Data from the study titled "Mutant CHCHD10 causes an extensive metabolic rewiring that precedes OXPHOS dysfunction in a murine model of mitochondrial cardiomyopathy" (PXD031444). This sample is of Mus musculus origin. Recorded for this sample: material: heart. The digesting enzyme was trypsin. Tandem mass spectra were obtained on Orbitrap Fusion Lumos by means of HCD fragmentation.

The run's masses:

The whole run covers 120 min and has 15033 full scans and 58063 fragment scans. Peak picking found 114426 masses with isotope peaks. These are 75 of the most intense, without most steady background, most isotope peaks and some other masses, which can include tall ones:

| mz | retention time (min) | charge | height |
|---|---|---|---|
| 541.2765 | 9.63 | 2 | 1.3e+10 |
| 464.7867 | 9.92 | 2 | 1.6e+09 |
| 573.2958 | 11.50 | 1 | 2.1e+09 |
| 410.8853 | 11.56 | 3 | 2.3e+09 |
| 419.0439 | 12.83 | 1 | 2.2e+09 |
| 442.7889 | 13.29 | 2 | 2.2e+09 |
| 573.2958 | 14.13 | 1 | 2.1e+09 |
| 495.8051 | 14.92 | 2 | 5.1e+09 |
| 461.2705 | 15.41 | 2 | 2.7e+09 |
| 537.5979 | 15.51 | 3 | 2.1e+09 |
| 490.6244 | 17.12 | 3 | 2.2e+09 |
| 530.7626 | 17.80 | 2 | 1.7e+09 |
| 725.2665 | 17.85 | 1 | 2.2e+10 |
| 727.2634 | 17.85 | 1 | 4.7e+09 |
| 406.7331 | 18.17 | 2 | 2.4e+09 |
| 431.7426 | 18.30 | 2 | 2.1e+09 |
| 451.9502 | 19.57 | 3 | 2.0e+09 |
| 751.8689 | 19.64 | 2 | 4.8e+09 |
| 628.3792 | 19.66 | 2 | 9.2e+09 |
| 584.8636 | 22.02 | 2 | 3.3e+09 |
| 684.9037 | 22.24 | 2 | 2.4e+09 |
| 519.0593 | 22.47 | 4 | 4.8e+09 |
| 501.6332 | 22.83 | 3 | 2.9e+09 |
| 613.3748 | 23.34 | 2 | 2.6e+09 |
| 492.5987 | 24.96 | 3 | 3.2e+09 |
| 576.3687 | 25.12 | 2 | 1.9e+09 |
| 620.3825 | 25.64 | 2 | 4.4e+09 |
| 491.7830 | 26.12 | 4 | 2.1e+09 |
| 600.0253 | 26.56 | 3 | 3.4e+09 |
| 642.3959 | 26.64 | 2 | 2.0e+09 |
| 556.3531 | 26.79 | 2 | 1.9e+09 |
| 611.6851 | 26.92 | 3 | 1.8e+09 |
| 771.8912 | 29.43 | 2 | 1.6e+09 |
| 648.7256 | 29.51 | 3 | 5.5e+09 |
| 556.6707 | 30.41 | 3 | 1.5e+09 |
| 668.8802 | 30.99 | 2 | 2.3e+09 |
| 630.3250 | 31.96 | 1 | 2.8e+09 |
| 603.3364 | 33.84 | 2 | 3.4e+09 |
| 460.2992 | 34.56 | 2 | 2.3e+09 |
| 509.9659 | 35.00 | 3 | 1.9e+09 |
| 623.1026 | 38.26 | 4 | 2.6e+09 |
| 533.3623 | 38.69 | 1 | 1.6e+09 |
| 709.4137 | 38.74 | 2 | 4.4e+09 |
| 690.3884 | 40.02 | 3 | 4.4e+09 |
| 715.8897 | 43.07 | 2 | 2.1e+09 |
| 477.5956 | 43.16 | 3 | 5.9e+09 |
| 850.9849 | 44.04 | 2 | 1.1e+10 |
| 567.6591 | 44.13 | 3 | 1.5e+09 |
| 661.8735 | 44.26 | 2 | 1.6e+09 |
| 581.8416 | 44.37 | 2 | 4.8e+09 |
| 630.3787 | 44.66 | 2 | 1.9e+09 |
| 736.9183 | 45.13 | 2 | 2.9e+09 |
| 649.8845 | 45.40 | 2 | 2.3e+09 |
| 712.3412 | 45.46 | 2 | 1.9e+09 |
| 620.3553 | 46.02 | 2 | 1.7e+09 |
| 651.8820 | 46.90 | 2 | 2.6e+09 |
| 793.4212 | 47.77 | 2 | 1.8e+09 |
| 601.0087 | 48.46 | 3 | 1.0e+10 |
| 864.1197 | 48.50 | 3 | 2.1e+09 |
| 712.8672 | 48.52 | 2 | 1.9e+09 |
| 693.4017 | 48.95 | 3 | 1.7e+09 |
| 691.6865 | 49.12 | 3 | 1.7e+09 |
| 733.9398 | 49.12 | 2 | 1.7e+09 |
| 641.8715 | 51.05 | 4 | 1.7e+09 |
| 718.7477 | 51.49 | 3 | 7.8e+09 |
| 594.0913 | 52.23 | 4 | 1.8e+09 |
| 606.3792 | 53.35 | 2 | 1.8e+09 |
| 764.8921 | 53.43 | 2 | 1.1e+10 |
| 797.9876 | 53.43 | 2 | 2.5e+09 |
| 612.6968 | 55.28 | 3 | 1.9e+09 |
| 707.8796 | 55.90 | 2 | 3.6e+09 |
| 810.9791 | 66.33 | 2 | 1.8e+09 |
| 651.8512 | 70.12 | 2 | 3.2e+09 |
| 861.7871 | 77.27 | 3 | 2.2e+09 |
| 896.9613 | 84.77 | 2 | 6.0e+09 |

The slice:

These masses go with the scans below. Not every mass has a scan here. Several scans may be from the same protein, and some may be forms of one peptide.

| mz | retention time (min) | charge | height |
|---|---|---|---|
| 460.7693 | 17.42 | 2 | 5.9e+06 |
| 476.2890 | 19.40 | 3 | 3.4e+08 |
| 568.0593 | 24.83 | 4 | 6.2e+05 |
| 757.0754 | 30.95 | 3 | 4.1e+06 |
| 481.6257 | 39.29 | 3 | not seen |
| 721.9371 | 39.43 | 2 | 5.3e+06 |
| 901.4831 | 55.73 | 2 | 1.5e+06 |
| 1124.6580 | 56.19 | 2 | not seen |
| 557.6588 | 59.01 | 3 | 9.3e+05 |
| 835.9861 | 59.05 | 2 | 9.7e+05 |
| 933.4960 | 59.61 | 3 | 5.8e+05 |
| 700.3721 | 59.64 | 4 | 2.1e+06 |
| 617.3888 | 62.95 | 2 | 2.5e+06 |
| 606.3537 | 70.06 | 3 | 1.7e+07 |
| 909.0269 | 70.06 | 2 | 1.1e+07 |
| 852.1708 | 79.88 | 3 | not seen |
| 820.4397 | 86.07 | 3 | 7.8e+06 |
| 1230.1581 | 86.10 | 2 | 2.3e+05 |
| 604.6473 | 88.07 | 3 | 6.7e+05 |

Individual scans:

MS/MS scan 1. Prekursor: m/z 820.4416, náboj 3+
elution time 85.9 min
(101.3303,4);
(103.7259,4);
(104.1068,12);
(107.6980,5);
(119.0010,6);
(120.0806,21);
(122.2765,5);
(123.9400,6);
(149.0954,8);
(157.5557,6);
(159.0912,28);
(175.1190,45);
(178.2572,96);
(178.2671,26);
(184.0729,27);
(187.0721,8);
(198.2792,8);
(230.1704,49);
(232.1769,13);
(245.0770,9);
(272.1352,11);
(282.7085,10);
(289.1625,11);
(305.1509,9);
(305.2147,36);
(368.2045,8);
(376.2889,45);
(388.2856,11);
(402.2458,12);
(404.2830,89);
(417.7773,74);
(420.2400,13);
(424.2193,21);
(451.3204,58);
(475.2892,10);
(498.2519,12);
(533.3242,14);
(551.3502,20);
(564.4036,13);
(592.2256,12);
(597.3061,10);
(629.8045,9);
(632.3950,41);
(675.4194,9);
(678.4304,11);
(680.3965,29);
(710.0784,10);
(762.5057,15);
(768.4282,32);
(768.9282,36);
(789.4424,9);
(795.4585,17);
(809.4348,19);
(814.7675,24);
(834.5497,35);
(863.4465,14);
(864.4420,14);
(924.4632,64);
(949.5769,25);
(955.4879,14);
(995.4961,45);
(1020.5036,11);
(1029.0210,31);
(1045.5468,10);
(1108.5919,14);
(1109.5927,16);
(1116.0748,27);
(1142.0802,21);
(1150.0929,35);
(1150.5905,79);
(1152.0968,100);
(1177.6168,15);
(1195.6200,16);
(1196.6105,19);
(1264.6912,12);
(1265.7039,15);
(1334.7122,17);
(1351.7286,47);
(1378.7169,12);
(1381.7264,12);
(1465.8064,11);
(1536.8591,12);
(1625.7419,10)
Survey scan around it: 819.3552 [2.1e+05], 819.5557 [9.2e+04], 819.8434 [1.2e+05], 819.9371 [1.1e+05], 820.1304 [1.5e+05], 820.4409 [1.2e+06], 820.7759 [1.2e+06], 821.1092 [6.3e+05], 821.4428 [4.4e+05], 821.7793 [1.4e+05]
Peak labels:
175.1190,y1 +R
289.1625,y2 +N
402.2458,y3 +L
834.5497,y4 +K[+304.2071]
417.7773,y4^2+
949.5769,y5 +D
475.2892,y5^2+
1264.6912,y7 +WE
1351.7286,y8 +S
768.4282,y10^2+ +AL
404.2830,b1 +[+304.2071]-V
551.3502,b2 +F
680.3965,b3 +E
809.4348,b4 +E
924.4632,b5 +D
995.4961,b6 +A
1108.5919,b7 +L
1195.6200,b8 +S
1625.7419,b11 +WED
272.1352,y2-17
1334.7122,y8-17
1177.6168,b8-18
376.2889,a1
814.7675,precursor-17^3+
187.0721,internal-DA
245.0770,internal-ED
120.0806,imm(F)
159.0912,imm(W)
305.2147,intact tag
768.9282,y10^2+ isotope
1109.5927,b7 isotope
1265.7039,y7 isotope
Proposed peptide: [+304.2071]-VFEEDALSWEDK[+304.2071]LNR (99%)

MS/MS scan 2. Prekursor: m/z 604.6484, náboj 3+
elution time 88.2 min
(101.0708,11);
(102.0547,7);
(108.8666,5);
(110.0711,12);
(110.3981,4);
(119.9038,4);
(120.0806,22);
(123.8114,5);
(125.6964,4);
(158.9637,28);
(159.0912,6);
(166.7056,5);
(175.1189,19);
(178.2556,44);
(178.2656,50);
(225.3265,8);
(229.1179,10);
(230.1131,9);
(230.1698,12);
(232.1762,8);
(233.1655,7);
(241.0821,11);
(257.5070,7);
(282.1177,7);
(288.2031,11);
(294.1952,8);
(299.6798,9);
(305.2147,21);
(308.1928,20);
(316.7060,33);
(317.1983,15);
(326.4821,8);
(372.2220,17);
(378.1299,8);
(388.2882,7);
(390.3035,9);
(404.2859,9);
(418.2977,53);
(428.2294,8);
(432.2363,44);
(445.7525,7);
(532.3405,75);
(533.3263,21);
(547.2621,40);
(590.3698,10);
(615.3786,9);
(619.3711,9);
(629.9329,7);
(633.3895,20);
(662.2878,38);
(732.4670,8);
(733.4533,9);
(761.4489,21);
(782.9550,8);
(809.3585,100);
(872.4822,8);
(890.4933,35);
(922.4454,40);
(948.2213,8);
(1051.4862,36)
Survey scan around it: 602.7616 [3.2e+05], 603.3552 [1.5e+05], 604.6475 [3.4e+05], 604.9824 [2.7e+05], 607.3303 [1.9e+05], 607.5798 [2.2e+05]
Peak labels:
175.1189,y1 +R
432.2363,y3 +WA
547.2621,y4 +D
662.2878,y5 +D
809.3585,y6 +F
922.4454,y7 +I
1051.4862,y8 +E
418.2977,b1 +[+304.2071]-L
532.3405,b2 +N
633.3895,b3 +T
761.4489,b4 +Q
890.4933,b5 +E
615.3786,b3-18
872.4822,b5-18
390.3035,a1
733.4533,a4
230.1131,internal-TQ
378.1299,internal-FDD
101.0708,imm(Q)
102.0547,imm(E)
120.0806,imm(F)
159.0912,imm(W)
305.2147,intact tag
Proposed peptide: [+304.2071]-LNTQEIFDDWAR (99%)

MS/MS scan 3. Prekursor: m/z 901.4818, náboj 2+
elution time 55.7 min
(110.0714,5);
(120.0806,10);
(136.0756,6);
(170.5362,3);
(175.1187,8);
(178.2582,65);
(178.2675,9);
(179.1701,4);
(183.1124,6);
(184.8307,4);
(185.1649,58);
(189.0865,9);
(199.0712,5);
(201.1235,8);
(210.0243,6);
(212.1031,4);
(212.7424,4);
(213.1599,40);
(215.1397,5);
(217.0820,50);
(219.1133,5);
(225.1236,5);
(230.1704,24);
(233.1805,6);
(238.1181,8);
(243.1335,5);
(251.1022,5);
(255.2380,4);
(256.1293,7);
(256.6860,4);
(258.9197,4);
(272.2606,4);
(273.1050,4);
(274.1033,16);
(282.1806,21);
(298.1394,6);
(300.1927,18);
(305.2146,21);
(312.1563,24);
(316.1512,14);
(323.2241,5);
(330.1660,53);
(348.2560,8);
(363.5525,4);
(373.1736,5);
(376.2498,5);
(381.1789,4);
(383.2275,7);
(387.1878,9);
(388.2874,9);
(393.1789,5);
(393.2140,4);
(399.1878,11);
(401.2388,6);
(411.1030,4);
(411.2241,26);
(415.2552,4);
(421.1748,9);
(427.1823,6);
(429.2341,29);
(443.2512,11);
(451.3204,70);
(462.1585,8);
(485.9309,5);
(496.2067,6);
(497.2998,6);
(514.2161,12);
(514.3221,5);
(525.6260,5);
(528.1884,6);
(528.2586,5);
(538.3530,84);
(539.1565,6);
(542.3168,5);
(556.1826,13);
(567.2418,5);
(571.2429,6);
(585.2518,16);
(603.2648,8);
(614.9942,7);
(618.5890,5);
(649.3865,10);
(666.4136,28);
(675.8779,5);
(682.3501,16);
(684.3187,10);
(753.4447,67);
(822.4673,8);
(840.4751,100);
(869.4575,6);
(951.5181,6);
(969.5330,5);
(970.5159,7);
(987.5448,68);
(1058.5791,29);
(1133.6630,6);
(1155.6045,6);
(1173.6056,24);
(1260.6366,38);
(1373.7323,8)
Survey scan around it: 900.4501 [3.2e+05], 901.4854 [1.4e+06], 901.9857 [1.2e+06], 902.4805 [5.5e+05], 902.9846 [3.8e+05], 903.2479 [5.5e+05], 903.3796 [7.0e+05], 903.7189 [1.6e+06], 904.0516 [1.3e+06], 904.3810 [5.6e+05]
Peak labels:
451.3204,y1 +K[+304.2071]
538.3530,y2 +S
666.4136,y3 +Q
753.4447,y4 +S
840.4751,y5 +S
987.5448,y6 +F
1058.5791,y7 +A
1173.6056,y8 +D
1260.6366,y9 +S
1373.7323,y10 +L
213.1599,b2 +VI
300.1927,b3 +S
429.2341,b4 +E
542.3168,b5 +L
649.3865,y3-17
822.4673,y5-18
969.5330,y6-18
970.5159,y6-17
1155.6045,y8-18
282.1806,b3-18
411.2241,b4-18
185.1649,a2
401.2388,a4
514.3221,a5
183.1124,internal-IS-18
189.0865,internal-SE-28
199.0712,internal-SE-18
201.1235,internal-IS
215.1397,internal-EL-28
217.0820,internal-SE
219.1133,internal-AF
225.1236,internal-EL-18
243.1335,internal-EL
274.1033,internal-SDA
298.1394,internal-LSD-18
312.1563,internal-ISE-18
316.1512,internal-LSD
330.1660,internal-ISE
387.1878,internal-LSDA
393.1789,internal-AFSS
421.1748,internal-SDAF
443.2512,internal-ISEL
120.0806,imm(F)
305.2146,intact tag
Proposed peptide: VISELSDAFSSQSK[+304.2071] (99%)

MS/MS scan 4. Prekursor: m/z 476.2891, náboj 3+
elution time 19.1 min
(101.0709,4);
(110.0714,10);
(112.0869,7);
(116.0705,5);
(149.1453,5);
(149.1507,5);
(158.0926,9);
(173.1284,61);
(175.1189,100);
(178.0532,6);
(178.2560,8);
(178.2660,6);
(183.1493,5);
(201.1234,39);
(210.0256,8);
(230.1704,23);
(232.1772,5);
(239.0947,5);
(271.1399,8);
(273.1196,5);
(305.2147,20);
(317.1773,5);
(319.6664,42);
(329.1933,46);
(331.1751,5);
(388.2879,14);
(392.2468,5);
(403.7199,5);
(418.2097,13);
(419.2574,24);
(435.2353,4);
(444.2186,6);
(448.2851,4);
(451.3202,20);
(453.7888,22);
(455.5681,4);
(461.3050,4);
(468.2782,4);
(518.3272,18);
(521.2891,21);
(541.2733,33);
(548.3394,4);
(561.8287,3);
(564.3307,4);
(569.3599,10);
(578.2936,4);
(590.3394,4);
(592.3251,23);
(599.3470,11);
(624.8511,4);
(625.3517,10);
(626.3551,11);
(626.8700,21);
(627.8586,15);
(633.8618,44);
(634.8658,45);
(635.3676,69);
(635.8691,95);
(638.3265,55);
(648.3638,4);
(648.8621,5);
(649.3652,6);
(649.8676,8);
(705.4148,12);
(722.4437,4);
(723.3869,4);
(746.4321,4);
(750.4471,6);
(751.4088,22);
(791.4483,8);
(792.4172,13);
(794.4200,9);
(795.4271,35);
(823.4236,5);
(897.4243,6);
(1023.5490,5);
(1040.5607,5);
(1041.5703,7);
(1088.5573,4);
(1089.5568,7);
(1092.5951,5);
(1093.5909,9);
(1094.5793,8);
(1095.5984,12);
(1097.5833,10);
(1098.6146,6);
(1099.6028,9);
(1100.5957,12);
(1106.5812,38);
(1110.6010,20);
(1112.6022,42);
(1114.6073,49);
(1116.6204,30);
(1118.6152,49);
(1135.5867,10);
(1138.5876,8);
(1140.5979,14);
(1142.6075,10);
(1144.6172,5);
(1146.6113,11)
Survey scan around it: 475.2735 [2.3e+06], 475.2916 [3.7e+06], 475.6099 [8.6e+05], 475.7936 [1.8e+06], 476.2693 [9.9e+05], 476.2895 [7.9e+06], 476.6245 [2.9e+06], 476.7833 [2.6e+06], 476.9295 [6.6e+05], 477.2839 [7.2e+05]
Peak labels:
175.1189,y1 +R
722.4437,y3 +K[+304.2071]D
453.7888,y5^2+ +AL
392.2468,b1 +[+304.2071]-S
521.2891,b2 +E
592.3251,b3 +A
705.4148,b4 +L
569.3599,b5^2+ +K[+304.2071]
626.8700,b6^2+ +D
158.0926,y1-17
273.1196,y2-17
564.3307,a3
112.0869,imm(R-17)
305.2147,intact tag
Proposed peptide: [+304.2071]-SEALK[+304.2071]DR (90%)

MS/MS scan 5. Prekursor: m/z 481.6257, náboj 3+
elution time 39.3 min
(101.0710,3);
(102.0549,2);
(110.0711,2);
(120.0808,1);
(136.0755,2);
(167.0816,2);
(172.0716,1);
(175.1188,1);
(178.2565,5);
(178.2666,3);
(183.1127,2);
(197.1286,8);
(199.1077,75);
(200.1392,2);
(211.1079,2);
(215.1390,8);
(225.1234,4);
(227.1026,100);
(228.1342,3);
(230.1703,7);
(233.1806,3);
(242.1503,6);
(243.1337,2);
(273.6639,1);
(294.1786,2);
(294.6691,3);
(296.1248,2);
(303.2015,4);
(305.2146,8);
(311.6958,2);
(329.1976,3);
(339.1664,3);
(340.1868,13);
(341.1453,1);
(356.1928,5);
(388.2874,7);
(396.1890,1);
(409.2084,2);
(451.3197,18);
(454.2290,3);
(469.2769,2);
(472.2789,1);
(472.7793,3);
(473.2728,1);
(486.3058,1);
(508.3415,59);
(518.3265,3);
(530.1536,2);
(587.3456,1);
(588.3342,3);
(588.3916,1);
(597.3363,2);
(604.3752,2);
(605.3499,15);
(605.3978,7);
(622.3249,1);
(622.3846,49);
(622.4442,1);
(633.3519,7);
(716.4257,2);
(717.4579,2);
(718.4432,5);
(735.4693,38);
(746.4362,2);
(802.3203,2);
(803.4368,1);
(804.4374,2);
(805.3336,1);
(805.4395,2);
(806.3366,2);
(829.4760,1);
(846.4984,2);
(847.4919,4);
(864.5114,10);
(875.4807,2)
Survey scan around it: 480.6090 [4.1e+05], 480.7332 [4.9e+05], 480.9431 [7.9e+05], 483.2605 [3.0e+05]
Peak labels:
451.3197,y1 +K[+304.2071]
508.3415,y2 +G
605.3978,y3 +P
303.2015,y3^2+
242.1503,b2 +LQ
356.1928,b3 +N
469.2769,b4 +L
597.3363,b5 +Q
716.4257,y4-17
225.1234,b2-17
339.1664,b3-17
101.0710,imm(Q)
305.2146,intact tag
Proposed peptide: LQNLQLQPGK[+304.2071] (99%)

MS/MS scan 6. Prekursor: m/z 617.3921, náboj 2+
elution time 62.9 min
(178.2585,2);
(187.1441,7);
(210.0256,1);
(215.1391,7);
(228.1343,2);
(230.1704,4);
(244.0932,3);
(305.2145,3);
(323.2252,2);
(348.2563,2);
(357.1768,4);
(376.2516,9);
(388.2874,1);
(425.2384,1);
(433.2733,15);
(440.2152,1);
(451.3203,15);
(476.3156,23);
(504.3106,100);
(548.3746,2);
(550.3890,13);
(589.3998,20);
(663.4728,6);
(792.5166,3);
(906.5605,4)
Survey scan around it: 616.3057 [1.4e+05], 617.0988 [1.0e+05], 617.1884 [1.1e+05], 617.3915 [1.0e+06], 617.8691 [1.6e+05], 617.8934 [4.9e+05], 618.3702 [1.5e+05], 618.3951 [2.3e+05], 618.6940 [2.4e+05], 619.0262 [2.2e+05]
Peak labels:
451.3203,y1 +K[+304.2071]
550.3890,y2 +V
663.4728,y3 +L
792.5166,y4 +E
906.5605,y5 +N
215.1391,b2 +TL
425.2384,b4-17
187.1441,a2
357.1768,internal-INE
305.2145,intact tag
Proposed peptide: TLINELVK[+304.2071] (99%)

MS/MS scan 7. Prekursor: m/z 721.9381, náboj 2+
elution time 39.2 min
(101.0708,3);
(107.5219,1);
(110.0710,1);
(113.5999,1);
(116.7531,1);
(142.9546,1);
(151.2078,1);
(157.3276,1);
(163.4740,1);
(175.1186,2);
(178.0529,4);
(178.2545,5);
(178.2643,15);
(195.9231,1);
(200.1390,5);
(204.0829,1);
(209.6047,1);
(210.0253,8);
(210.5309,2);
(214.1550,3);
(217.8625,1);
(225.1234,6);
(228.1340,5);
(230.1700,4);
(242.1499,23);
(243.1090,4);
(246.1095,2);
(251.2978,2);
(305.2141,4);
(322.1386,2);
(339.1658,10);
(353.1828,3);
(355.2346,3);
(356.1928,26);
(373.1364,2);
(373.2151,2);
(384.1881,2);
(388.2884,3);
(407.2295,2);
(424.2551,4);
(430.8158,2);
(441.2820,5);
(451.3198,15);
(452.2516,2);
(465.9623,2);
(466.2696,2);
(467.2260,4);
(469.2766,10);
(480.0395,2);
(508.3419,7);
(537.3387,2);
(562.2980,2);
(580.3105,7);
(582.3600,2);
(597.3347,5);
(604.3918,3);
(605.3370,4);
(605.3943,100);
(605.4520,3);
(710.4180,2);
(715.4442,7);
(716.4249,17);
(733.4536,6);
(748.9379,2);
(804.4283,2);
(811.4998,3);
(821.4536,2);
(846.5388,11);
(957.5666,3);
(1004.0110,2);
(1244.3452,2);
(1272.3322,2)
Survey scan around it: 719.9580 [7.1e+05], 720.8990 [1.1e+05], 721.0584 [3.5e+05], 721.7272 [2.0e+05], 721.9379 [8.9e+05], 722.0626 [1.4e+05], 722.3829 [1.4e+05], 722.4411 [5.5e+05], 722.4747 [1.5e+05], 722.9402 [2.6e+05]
Same neutral mass as scan 5, at another charge and at about the same time. The peaks in common include scan 5's b2, b3, b4, b5, y1, y2 and y3.
Peak labels:
451.3198,y1 +K[+304.2071]
508.3419,y2 +G
605.3943,y3 +P
733.4536,y4 +Q
846.5388,y5 +L
242.1499,b2 +LQ
356.1928,b3 +N
469.2766,b4 +L
597.3347,b5 +Q
710.4180,b6 +L
715.4442,y4-18
716.4249,y4-17
957.5666,y6-17
225.1234,b2-17
339.1658,b3-17
452.2516,b4-17
580.3105,b5-17
821.4536,b7-17
214.1550,a2
441.2820,a4
200.1390,internal-NL-28
228.1340,internal-NL
243.1090,internal-QN
355.2346,internal-LQL
101.0708,imm(Q)
305.2141,intact tag
Proposed peptide: LQNLQLQPGK[+304.2071] (99%)

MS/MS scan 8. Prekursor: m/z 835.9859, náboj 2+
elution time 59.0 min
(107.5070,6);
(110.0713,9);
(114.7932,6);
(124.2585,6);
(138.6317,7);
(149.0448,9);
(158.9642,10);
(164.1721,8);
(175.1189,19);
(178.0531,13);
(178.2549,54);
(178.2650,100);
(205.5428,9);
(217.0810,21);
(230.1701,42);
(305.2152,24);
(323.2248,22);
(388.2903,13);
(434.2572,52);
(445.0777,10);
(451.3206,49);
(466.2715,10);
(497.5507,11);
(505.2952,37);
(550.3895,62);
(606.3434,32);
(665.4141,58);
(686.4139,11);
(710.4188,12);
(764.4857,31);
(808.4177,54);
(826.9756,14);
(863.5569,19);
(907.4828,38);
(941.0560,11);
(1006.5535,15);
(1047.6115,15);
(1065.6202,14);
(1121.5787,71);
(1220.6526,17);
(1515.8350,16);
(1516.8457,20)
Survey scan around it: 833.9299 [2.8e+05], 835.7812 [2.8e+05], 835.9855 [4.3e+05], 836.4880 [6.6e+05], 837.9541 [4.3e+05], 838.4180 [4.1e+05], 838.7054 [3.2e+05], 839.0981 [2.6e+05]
Peak labels:
451.3206,y1 +K[+304.2071]
550.3895,y2 +V
665.4141,y3 +D
764.4857,y4 +V
863.5569,y5 +V
1065.6202,y6 +W[+15.9949]
434.2572,b1 +[+304.2071]-E
505.2952,b2 +A
606.3434,b3 +T
808.4177,b4 +W[+15.9949]
907.4828,b5 +V
1006.5535,b6 +V
1121.5787,b7 +D
1220.6526,b8 +V
1047.6115,y6-18
826.9756,precursor-18^2+
305.2152,intact tag
Proposed peptide: [+304.2071]-EATW[+15.9949]VVDVK[+304.2071] (90%)

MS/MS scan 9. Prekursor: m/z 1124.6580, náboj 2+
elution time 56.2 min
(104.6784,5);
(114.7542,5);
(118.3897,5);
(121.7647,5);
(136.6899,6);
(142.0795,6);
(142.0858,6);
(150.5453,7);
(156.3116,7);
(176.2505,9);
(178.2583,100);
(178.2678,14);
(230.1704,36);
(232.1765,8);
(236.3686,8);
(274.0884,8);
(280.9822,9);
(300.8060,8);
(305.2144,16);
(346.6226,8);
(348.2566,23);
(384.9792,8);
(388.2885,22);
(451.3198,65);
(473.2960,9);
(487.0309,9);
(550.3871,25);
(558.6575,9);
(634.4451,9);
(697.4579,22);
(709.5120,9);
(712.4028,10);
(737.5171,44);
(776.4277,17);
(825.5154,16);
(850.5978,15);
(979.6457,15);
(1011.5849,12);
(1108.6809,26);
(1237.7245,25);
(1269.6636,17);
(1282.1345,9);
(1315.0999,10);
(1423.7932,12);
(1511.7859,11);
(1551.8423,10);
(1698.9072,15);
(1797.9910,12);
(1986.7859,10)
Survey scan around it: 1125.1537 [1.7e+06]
Peak labels:
451.3198,y1 +K[+304.2071]
550.3871,y2 +V
697.4579,y3 +F
825.5154,y4 +Q
1011.5849,y6 +GE
1269.6636,y8 +EE
1511.7859,y10 +LE
737.5171,b1 +[+304.2071]-K[+304.2071]
850.5978,b2 +L
979.6457,b3 +E
1108.6809,b4 +E
1237.7245,b5 +E
1423.7932,b7 +GE
712.4028,b7^2+
1551.8423,b8 +Q
776.4277,b8^2+
1698.9072,b9 +F
1797.9910,b10 +V
709.5120,a1
305.2144,intact tag
Proposed peptide: [+304.2071]-K[+304.2071]LEEEGEQFVK[+304.2071] (99%)

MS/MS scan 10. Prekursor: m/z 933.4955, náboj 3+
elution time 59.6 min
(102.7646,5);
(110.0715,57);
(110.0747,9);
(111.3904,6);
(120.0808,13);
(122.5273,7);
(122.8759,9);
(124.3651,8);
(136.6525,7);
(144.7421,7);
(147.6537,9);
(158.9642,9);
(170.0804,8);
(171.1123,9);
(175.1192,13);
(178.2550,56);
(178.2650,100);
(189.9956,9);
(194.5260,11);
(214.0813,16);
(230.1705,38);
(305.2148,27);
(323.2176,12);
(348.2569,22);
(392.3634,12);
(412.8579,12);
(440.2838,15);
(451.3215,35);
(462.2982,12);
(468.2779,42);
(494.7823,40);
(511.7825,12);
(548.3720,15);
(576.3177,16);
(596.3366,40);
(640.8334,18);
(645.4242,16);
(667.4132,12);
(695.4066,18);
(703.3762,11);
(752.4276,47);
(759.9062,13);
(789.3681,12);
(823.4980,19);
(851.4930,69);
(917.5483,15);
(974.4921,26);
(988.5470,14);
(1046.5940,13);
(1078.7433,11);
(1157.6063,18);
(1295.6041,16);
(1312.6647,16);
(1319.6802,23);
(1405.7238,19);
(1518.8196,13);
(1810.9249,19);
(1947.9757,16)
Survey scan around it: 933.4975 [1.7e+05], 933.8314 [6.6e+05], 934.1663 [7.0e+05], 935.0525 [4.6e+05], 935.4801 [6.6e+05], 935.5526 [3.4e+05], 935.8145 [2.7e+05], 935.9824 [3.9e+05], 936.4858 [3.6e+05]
Peak labels:
175.1192,y1 +R
917.5483,y4 +K[+304.2071]FY
1046.5940,y5 +E
1405.7238,y8 +TEE
703.3762,y8^2+
1518.8196,y9 +L
759.9062,y9^2+
1810.9249,y11 +YE
1947.9757,y12 +H
974.4921,y12^2+
468.2779,b1 +[+304.2071]-Y
596.3366,b2 +Q
695.4066,b3 +V
752.4276,b4 +G
851.4930,b5 +V
988.5470,b6 +H
494.7823,b6^2+
576.3177,b7^2+ +Y
640.8334,b8^2+ +E
1157.6063,b14^2+
1312.6647,b16^2+ +FY
440.2838,a1
667.4132,a3
823.4980,a5
110.0715,imm(H)
120.0808,imm(F)
305.2148,intact tag
Proposed peptide: [+304.2071]-YQVGVHYELTEEEK[+304.2071]FYR (99%)

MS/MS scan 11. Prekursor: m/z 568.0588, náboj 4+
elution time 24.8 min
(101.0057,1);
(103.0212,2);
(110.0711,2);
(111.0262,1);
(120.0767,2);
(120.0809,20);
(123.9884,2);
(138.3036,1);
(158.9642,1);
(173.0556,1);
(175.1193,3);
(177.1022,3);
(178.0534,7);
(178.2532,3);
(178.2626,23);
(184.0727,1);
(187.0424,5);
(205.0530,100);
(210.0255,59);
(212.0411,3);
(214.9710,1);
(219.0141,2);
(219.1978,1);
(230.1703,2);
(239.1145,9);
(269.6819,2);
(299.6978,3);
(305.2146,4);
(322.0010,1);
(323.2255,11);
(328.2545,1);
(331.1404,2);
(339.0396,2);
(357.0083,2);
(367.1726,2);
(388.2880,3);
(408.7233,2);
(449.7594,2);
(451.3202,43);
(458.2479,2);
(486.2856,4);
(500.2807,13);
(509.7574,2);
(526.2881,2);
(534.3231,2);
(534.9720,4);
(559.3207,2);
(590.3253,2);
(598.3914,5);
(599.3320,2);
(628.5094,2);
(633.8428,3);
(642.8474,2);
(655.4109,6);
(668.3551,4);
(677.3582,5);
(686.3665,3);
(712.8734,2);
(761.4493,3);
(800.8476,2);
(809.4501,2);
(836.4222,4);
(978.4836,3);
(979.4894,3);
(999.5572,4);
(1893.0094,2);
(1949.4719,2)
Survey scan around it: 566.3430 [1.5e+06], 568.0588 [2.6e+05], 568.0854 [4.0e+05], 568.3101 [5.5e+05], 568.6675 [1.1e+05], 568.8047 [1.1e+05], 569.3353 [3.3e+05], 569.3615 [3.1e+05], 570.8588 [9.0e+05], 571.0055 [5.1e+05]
Peak labels:
451.3202,y1 +K[+304.2071]
598.3914,y2 +F
299.6978,y2^2+
655.4109,y3 +G
999.5572,b7
500.2807,b7^2+
599.3320,b9^2+ +PT
642.8474,b10^2+ +S
686.3665,b11^2+ +S
836.4222,b15^2+
809.4501,y5-18
590.3253,b9-18^2+
633.8428,b10-18^2+
677.3582,b11-18^2+
712.8734,b12-18^2+
110.0711,imm(H)
120.0809,imm(F)
305.2146,intact tag
Proposed peptide: [+304.2071]-THQVSAAPTSSAGDGFK[+304.2071] (90%)

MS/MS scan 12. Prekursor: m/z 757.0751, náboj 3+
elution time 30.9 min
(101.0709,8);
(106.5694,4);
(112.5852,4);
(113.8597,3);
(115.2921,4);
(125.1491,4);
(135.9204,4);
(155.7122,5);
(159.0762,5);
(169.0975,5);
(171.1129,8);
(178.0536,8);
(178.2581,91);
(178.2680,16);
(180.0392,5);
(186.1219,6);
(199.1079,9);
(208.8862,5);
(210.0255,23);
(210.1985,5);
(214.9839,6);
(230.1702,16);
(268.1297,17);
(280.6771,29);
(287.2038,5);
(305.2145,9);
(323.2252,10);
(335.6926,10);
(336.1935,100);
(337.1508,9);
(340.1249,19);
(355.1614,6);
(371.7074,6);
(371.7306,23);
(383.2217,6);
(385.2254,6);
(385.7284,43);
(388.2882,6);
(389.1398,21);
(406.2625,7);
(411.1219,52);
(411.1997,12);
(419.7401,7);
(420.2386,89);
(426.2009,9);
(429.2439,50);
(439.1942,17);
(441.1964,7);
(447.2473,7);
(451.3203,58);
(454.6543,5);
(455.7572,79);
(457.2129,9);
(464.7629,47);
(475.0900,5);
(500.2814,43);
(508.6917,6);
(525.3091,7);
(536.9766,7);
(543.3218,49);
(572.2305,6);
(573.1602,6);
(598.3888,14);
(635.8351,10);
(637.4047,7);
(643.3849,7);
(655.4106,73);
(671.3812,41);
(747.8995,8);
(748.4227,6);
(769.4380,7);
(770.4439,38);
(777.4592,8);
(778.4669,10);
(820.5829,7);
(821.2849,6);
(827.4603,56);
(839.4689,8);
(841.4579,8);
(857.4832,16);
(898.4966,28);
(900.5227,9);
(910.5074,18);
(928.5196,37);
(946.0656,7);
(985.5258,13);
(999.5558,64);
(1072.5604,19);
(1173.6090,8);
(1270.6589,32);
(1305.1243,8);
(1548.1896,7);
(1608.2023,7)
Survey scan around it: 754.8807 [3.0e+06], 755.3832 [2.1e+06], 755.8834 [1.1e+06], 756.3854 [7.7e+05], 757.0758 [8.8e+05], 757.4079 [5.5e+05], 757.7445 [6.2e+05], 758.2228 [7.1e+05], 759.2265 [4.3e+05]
The same neutral mass as scan 11, in a different charge state, but 6 min later. Shared peaks include that scan's b7, b7^2+, y1, y2 and y3.
Peak labels:
451.3203,y1 +K[+304.2071]
598.3888,y2 +F
655.4106,y3 +G
827.4603,y5 +GD
898.4966,y6 +A
985.5258,y7 +S
1072.5604,y8 +S
1173.6090,y9 +T
1270.6589,y10 +P
635.8351,y10^2+
406.2625,b1 +[+304.2071]-T
543.3218,b2 +H
671.3812,b3 +Q
336.1935,b3^2+
770.4439,b4 +V
385.7284,b4^2+
857.4832,b5 +S
429.2439,b5^2+
928.5196,b6 +A
464.7629,b6^2+
999.5558,b7 +A
500.2814,b7^2+
637.4047,y3-18
525.3091,b2-18
839.4689,b5-18
420.2386,b5-18^2+
910.5074,b6-18
455.7572,b6-18^2+
643.3849,a3
900.5227,a6
159.0762,internal-SA
169.0975,internal-AP
171.1129,internal-PT-28
199.1079,internal-PT
101.0709,imm(Q)
305.2145,intact tag
Proposed peptide: [+304.2071]-THQVSAAPTSSAGDGFK[+304.2071] (99%)

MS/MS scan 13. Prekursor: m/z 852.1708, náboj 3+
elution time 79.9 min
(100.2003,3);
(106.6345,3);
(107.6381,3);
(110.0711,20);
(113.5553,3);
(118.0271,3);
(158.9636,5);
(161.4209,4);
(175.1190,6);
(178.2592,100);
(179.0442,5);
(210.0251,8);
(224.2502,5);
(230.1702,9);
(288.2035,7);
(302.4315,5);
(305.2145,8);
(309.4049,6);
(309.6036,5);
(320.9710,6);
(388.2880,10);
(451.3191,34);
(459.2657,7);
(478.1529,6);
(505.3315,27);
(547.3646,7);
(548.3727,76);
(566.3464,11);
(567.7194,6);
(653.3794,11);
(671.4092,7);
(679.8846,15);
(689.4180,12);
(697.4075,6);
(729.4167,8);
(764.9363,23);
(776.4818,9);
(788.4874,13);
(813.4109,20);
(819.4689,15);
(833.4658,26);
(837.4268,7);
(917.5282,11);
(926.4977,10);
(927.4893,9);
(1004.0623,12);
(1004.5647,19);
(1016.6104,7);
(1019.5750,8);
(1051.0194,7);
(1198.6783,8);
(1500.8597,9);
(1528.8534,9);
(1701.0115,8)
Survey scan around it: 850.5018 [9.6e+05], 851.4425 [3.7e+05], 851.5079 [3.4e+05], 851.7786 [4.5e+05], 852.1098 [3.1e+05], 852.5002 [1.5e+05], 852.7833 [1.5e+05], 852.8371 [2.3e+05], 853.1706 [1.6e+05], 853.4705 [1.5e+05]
Peak labels:
451.3191,y1 +K[+304.2071]
548.3727,y2 +P
776.4818,y4 +ID
1016.6104,b6
679.8846,b10^2+
729.4167,b11^2+ +V
1528.8534,b12 +A
764.9363,b12^2+
833.4658,b13^2+ +H
1004.0623,b16^2+ +IID
1500.8597,a12
110.0711,imm(H)
305.2145,intact tag
1004.5647,b16^2+ isotope
Proposed peptide: [+304.2071]-ALERLEGVEGVAHIIDPK[+304.2071] (90%)

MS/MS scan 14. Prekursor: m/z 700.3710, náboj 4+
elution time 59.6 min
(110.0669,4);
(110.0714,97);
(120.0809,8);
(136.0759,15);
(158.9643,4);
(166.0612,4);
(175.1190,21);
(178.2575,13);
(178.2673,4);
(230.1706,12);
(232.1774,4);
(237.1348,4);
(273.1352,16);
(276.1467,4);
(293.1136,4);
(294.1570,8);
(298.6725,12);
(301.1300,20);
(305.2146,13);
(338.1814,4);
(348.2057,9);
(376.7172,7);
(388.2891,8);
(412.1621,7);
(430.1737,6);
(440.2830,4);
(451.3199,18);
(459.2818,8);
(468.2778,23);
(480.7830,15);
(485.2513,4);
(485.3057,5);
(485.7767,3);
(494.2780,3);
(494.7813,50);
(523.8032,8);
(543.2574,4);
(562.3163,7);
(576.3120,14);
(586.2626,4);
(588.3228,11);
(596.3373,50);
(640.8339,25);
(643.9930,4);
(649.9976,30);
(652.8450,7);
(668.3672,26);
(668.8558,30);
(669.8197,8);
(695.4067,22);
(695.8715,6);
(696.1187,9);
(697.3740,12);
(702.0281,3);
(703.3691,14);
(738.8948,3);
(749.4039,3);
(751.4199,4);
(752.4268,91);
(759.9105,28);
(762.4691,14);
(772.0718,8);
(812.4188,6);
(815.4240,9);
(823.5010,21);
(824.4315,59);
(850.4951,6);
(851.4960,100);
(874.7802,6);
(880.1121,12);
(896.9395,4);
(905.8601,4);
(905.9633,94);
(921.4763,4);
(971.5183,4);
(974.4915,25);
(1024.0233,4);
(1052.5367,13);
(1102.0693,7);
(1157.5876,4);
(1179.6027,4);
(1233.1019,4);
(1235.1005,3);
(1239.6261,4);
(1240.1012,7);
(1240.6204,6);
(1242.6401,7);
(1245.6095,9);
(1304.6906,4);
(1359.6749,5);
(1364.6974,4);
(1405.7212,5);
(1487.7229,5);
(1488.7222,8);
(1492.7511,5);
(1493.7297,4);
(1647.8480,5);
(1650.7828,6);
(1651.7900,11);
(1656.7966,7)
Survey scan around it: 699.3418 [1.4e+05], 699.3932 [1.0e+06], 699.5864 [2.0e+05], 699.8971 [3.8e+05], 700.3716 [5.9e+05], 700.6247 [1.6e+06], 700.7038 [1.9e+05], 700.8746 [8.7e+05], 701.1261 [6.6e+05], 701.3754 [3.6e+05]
The same neutral mass as scan 10, in a different charge state and at about the same time. The peaks in common include scan 10's b6^2+, b7^2+, b8^2+, y1, y8, y8^2+, y9^2+ and y12^2+.
Peak labels:
175.1190,y1 +R
338.1814,y2 +Y
485.2513,y3 +F
459.2818,y4^2+ +K[+304.2071]
523.8032,y5^2+ +E
588.3228,y6^2+ +E
1304.6906,y7 +E
652.8450,y7^2+
1405.7212,y8 +T
703.3691,y8^2+
759.9105,y9^2+ +L
1647.8480,y10 +E
824.4315,y10^2+
905.9633,y11^2+ +Y
974.4915,y12^2+ +H
649.9976,y12^3+
1024.0233,y13^2+ +V
1052.5367,y14^2+ +G
702.0281,y14^3+
1102.0693,y15^2+ +V
468.2778,b1 +[+304.2071]-Y
596.3373,b2 +Q
695.4067,b3 +V
752.4268,b4 +G
851.4960,b5 +V
494.7813,b6^2+ +H
576.3120,b7^2+ +Y
640.8339,b8^2+ +E
697.3740,b9^2+ +L
812.4188,b11^2+ +TE
772.0718,b14^3+ +EEK[+304.2071]
815.4240,y10-18^2+
1157.5876,y16-17^2+
971.5183,b6-17
485.7767,b6-18^2+
738.8948,b10-18^2+
440.2830,a1
823.5010,a5
695.8715,precursor-18^4+
696.1187,precursor-17^4+
237.1348,internal-VH
273.1352,internal-HY-28
293.1136,internal-YE
294.1570,internal-GVH
301.1300,internal-HY
412.1621,internal-HYE-18
430.1737,internal-HYE
543.2574,internal-HYEL
110.0714,imm(H)
120.0809,imm(F)
136.0759,imm(Y)
305.2146,intact tag
Proposed peptide: [+304.2071]-YQVGVHYELTEEEK[+304.2071]FYR (99%)

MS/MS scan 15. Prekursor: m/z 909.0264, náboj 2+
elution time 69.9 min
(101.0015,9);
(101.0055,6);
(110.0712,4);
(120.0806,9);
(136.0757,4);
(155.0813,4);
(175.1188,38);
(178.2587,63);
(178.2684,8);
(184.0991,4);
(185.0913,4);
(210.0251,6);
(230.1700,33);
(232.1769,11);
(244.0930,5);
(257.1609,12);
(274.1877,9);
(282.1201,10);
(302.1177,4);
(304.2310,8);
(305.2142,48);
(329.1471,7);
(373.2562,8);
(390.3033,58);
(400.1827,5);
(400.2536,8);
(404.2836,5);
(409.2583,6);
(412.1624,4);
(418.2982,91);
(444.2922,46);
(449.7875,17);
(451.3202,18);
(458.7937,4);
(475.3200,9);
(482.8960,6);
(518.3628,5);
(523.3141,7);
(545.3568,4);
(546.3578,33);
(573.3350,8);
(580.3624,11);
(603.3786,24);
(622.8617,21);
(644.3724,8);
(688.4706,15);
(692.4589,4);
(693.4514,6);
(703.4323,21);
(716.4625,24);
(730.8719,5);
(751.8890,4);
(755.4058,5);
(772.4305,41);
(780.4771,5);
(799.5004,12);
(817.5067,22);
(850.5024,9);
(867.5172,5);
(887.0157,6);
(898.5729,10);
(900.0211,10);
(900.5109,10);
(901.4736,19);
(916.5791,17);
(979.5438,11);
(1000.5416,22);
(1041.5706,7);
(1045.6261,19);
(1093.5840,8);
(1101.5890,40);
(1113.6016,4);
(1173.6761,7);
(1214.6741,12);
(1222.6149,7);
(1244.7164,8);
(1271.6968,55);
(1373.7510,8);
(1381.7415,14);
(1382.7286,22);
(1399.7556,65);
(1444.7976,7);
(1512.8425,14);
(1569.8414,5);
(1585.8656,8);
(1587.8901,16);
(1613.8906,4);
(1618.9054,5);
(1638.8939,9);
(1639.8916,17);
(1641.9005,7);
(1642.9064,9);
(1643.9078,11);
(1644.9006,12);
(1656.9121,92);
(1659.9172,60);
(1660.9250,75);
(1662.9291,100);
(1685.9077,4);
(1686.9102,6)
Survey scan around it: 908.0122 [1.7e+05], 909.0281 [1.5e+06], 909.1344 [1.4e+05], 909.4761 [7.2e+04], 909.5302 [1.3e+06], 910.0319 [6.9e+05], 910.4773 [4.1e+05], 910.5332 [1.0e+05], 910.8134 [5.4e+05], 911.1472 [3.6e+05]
Peak labels:
175.1188,y1 +R
274.1877,y2 +V
373.2562,y3 +V
444.2922,y4 +A
573.3350,y5 +E
644.3724,y6 +A
772.4305,y7 +Q
901.4736,y8 +E
1000.5416,y9 +V
1101.5890,y10 +T
1214.6741,y11 +L
1271.6968,y12 +G
1399.7556,y13 +Q
418.2982,b1 +[+304.2071]-I
546.3578,b2 +Q
603.3786,b3 +G
716.4625,b4 +L
817.5067,b5 +T
916.5791,b6 +V
1045.6261,b7 +E
1173.6761,b8 +Q
1244.7164,b9 +A
1373.7510,b10 +E
1444.7976,b11 +A
257.1609,y2-17
755.4058,y7-17
1381.7415,y13-18
1382.7286,y13-17
799.5004,b5-18
898.5729,b6-18
390.3033,a1
518.3628,a2
688.4706,a4
900.0211,precursor-18^2+
900.5109,precursor-17^2+
329.1471,internal-EQA
400.1827,internal-QAEA
305.2142,intact tag
Proposed peptide: [+304.2071]-IQGLTVEQAEAVVR (99%)

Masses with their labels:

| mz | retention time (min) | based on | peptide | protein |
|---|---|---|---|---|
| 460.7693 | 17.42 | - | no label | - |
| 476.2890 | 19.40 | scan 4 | [+304.2071]-SEALK[+304.2071]DR | Dync1h1 (or a close relative) |
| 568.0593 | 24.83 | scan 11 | [+304.2071]-THQVSAAPTSSAGDGFK[+304.2071] | Scp2 |
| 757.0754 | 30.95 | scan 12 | [+304.2071]-THQVSAAPTSSAGDGFK[+304.2071] | Scp2 |
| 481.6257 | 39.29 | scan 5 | LQNLQLQPGK[+304.2071] | Scp2 |
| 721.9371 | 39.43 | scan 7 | LQNLQLQPGK[+304.2071] | Scp2 |
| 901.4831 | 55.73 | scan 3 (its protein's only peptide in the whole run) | VISELSDAFSSQSK[+304.2071] | Sorbs1 (rests on one peptide) |
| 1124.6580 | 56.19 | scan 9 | [+304.2071]-K[+304.2071]LEEEGEQFVK[+304.2071] | Scp2 |
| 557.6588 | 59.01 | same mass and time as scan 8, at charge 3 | [+304.2071]-EATW[+15.9949]VVDVK[+304.2071] | Scp2 |
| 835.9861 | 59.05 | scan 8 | [+304.2071]-EATW[+15.9949]VVDVK[+304.2071] | Scp2 |
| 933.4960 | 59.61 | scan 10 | [+304.2071]-YQVGVHYELTEEEK[+304.2071]FYR | Dync1h1 |
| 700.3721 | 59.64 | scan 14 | [+304.2071]-YQVGVHYELTEEEK[+304.2071]FYR | Dync1h1 |
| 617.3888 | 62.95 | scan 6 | TLINELVK[+304.2071] | Dync1h1 |
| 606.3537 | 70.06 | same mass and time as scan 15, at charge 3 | [+304.2071]-IQGLTVEQAEAVVR | Dync1h1 |
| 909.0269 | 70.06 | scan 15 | [+304.2071]-IQGLTVEQAEAVVR | Dync1h1 |
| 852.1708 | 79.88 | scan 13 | [+304.2071]-ALERLEGVEGVAHIIDPK[+304.2071] | Dync1h1 |
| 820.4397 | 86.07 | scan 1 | [+304.2071]-VFEEDALSWEDK[+304.2071]LNR | Dync1h1 |
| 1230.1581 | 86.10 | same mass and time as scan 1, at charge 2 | [+304.2071]-VFEEDALSWEDK[+304.2071]LNR | Dync1h1 |
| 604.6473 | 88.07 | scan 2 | [+304.2071]-LNTQEIFDDWAR | Dync1h1 |

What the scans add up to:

- Scans 1, 2, 4, 6, 10, 13, 14 and 15: 7 peptides of Cytoplasmic dynein 1 heavy chain 1 (Dync1h1, Q9JHU4). These scans cover residues 691-702, 1002-1018, 1403-1409, 1513-1527, 2238-2255, 3922-3935 and 4448-4455 of its 4644 residues. 1 of the peptides could also come from a close relative.
- Scans 5, 7, 8, 9, 11 and 12: 4 peptides of Sterol carrier protein 2 (Scp2, P32020). These scans cover residues 416-432, 443-453, 471-479 and 535-544 of its 547 residues.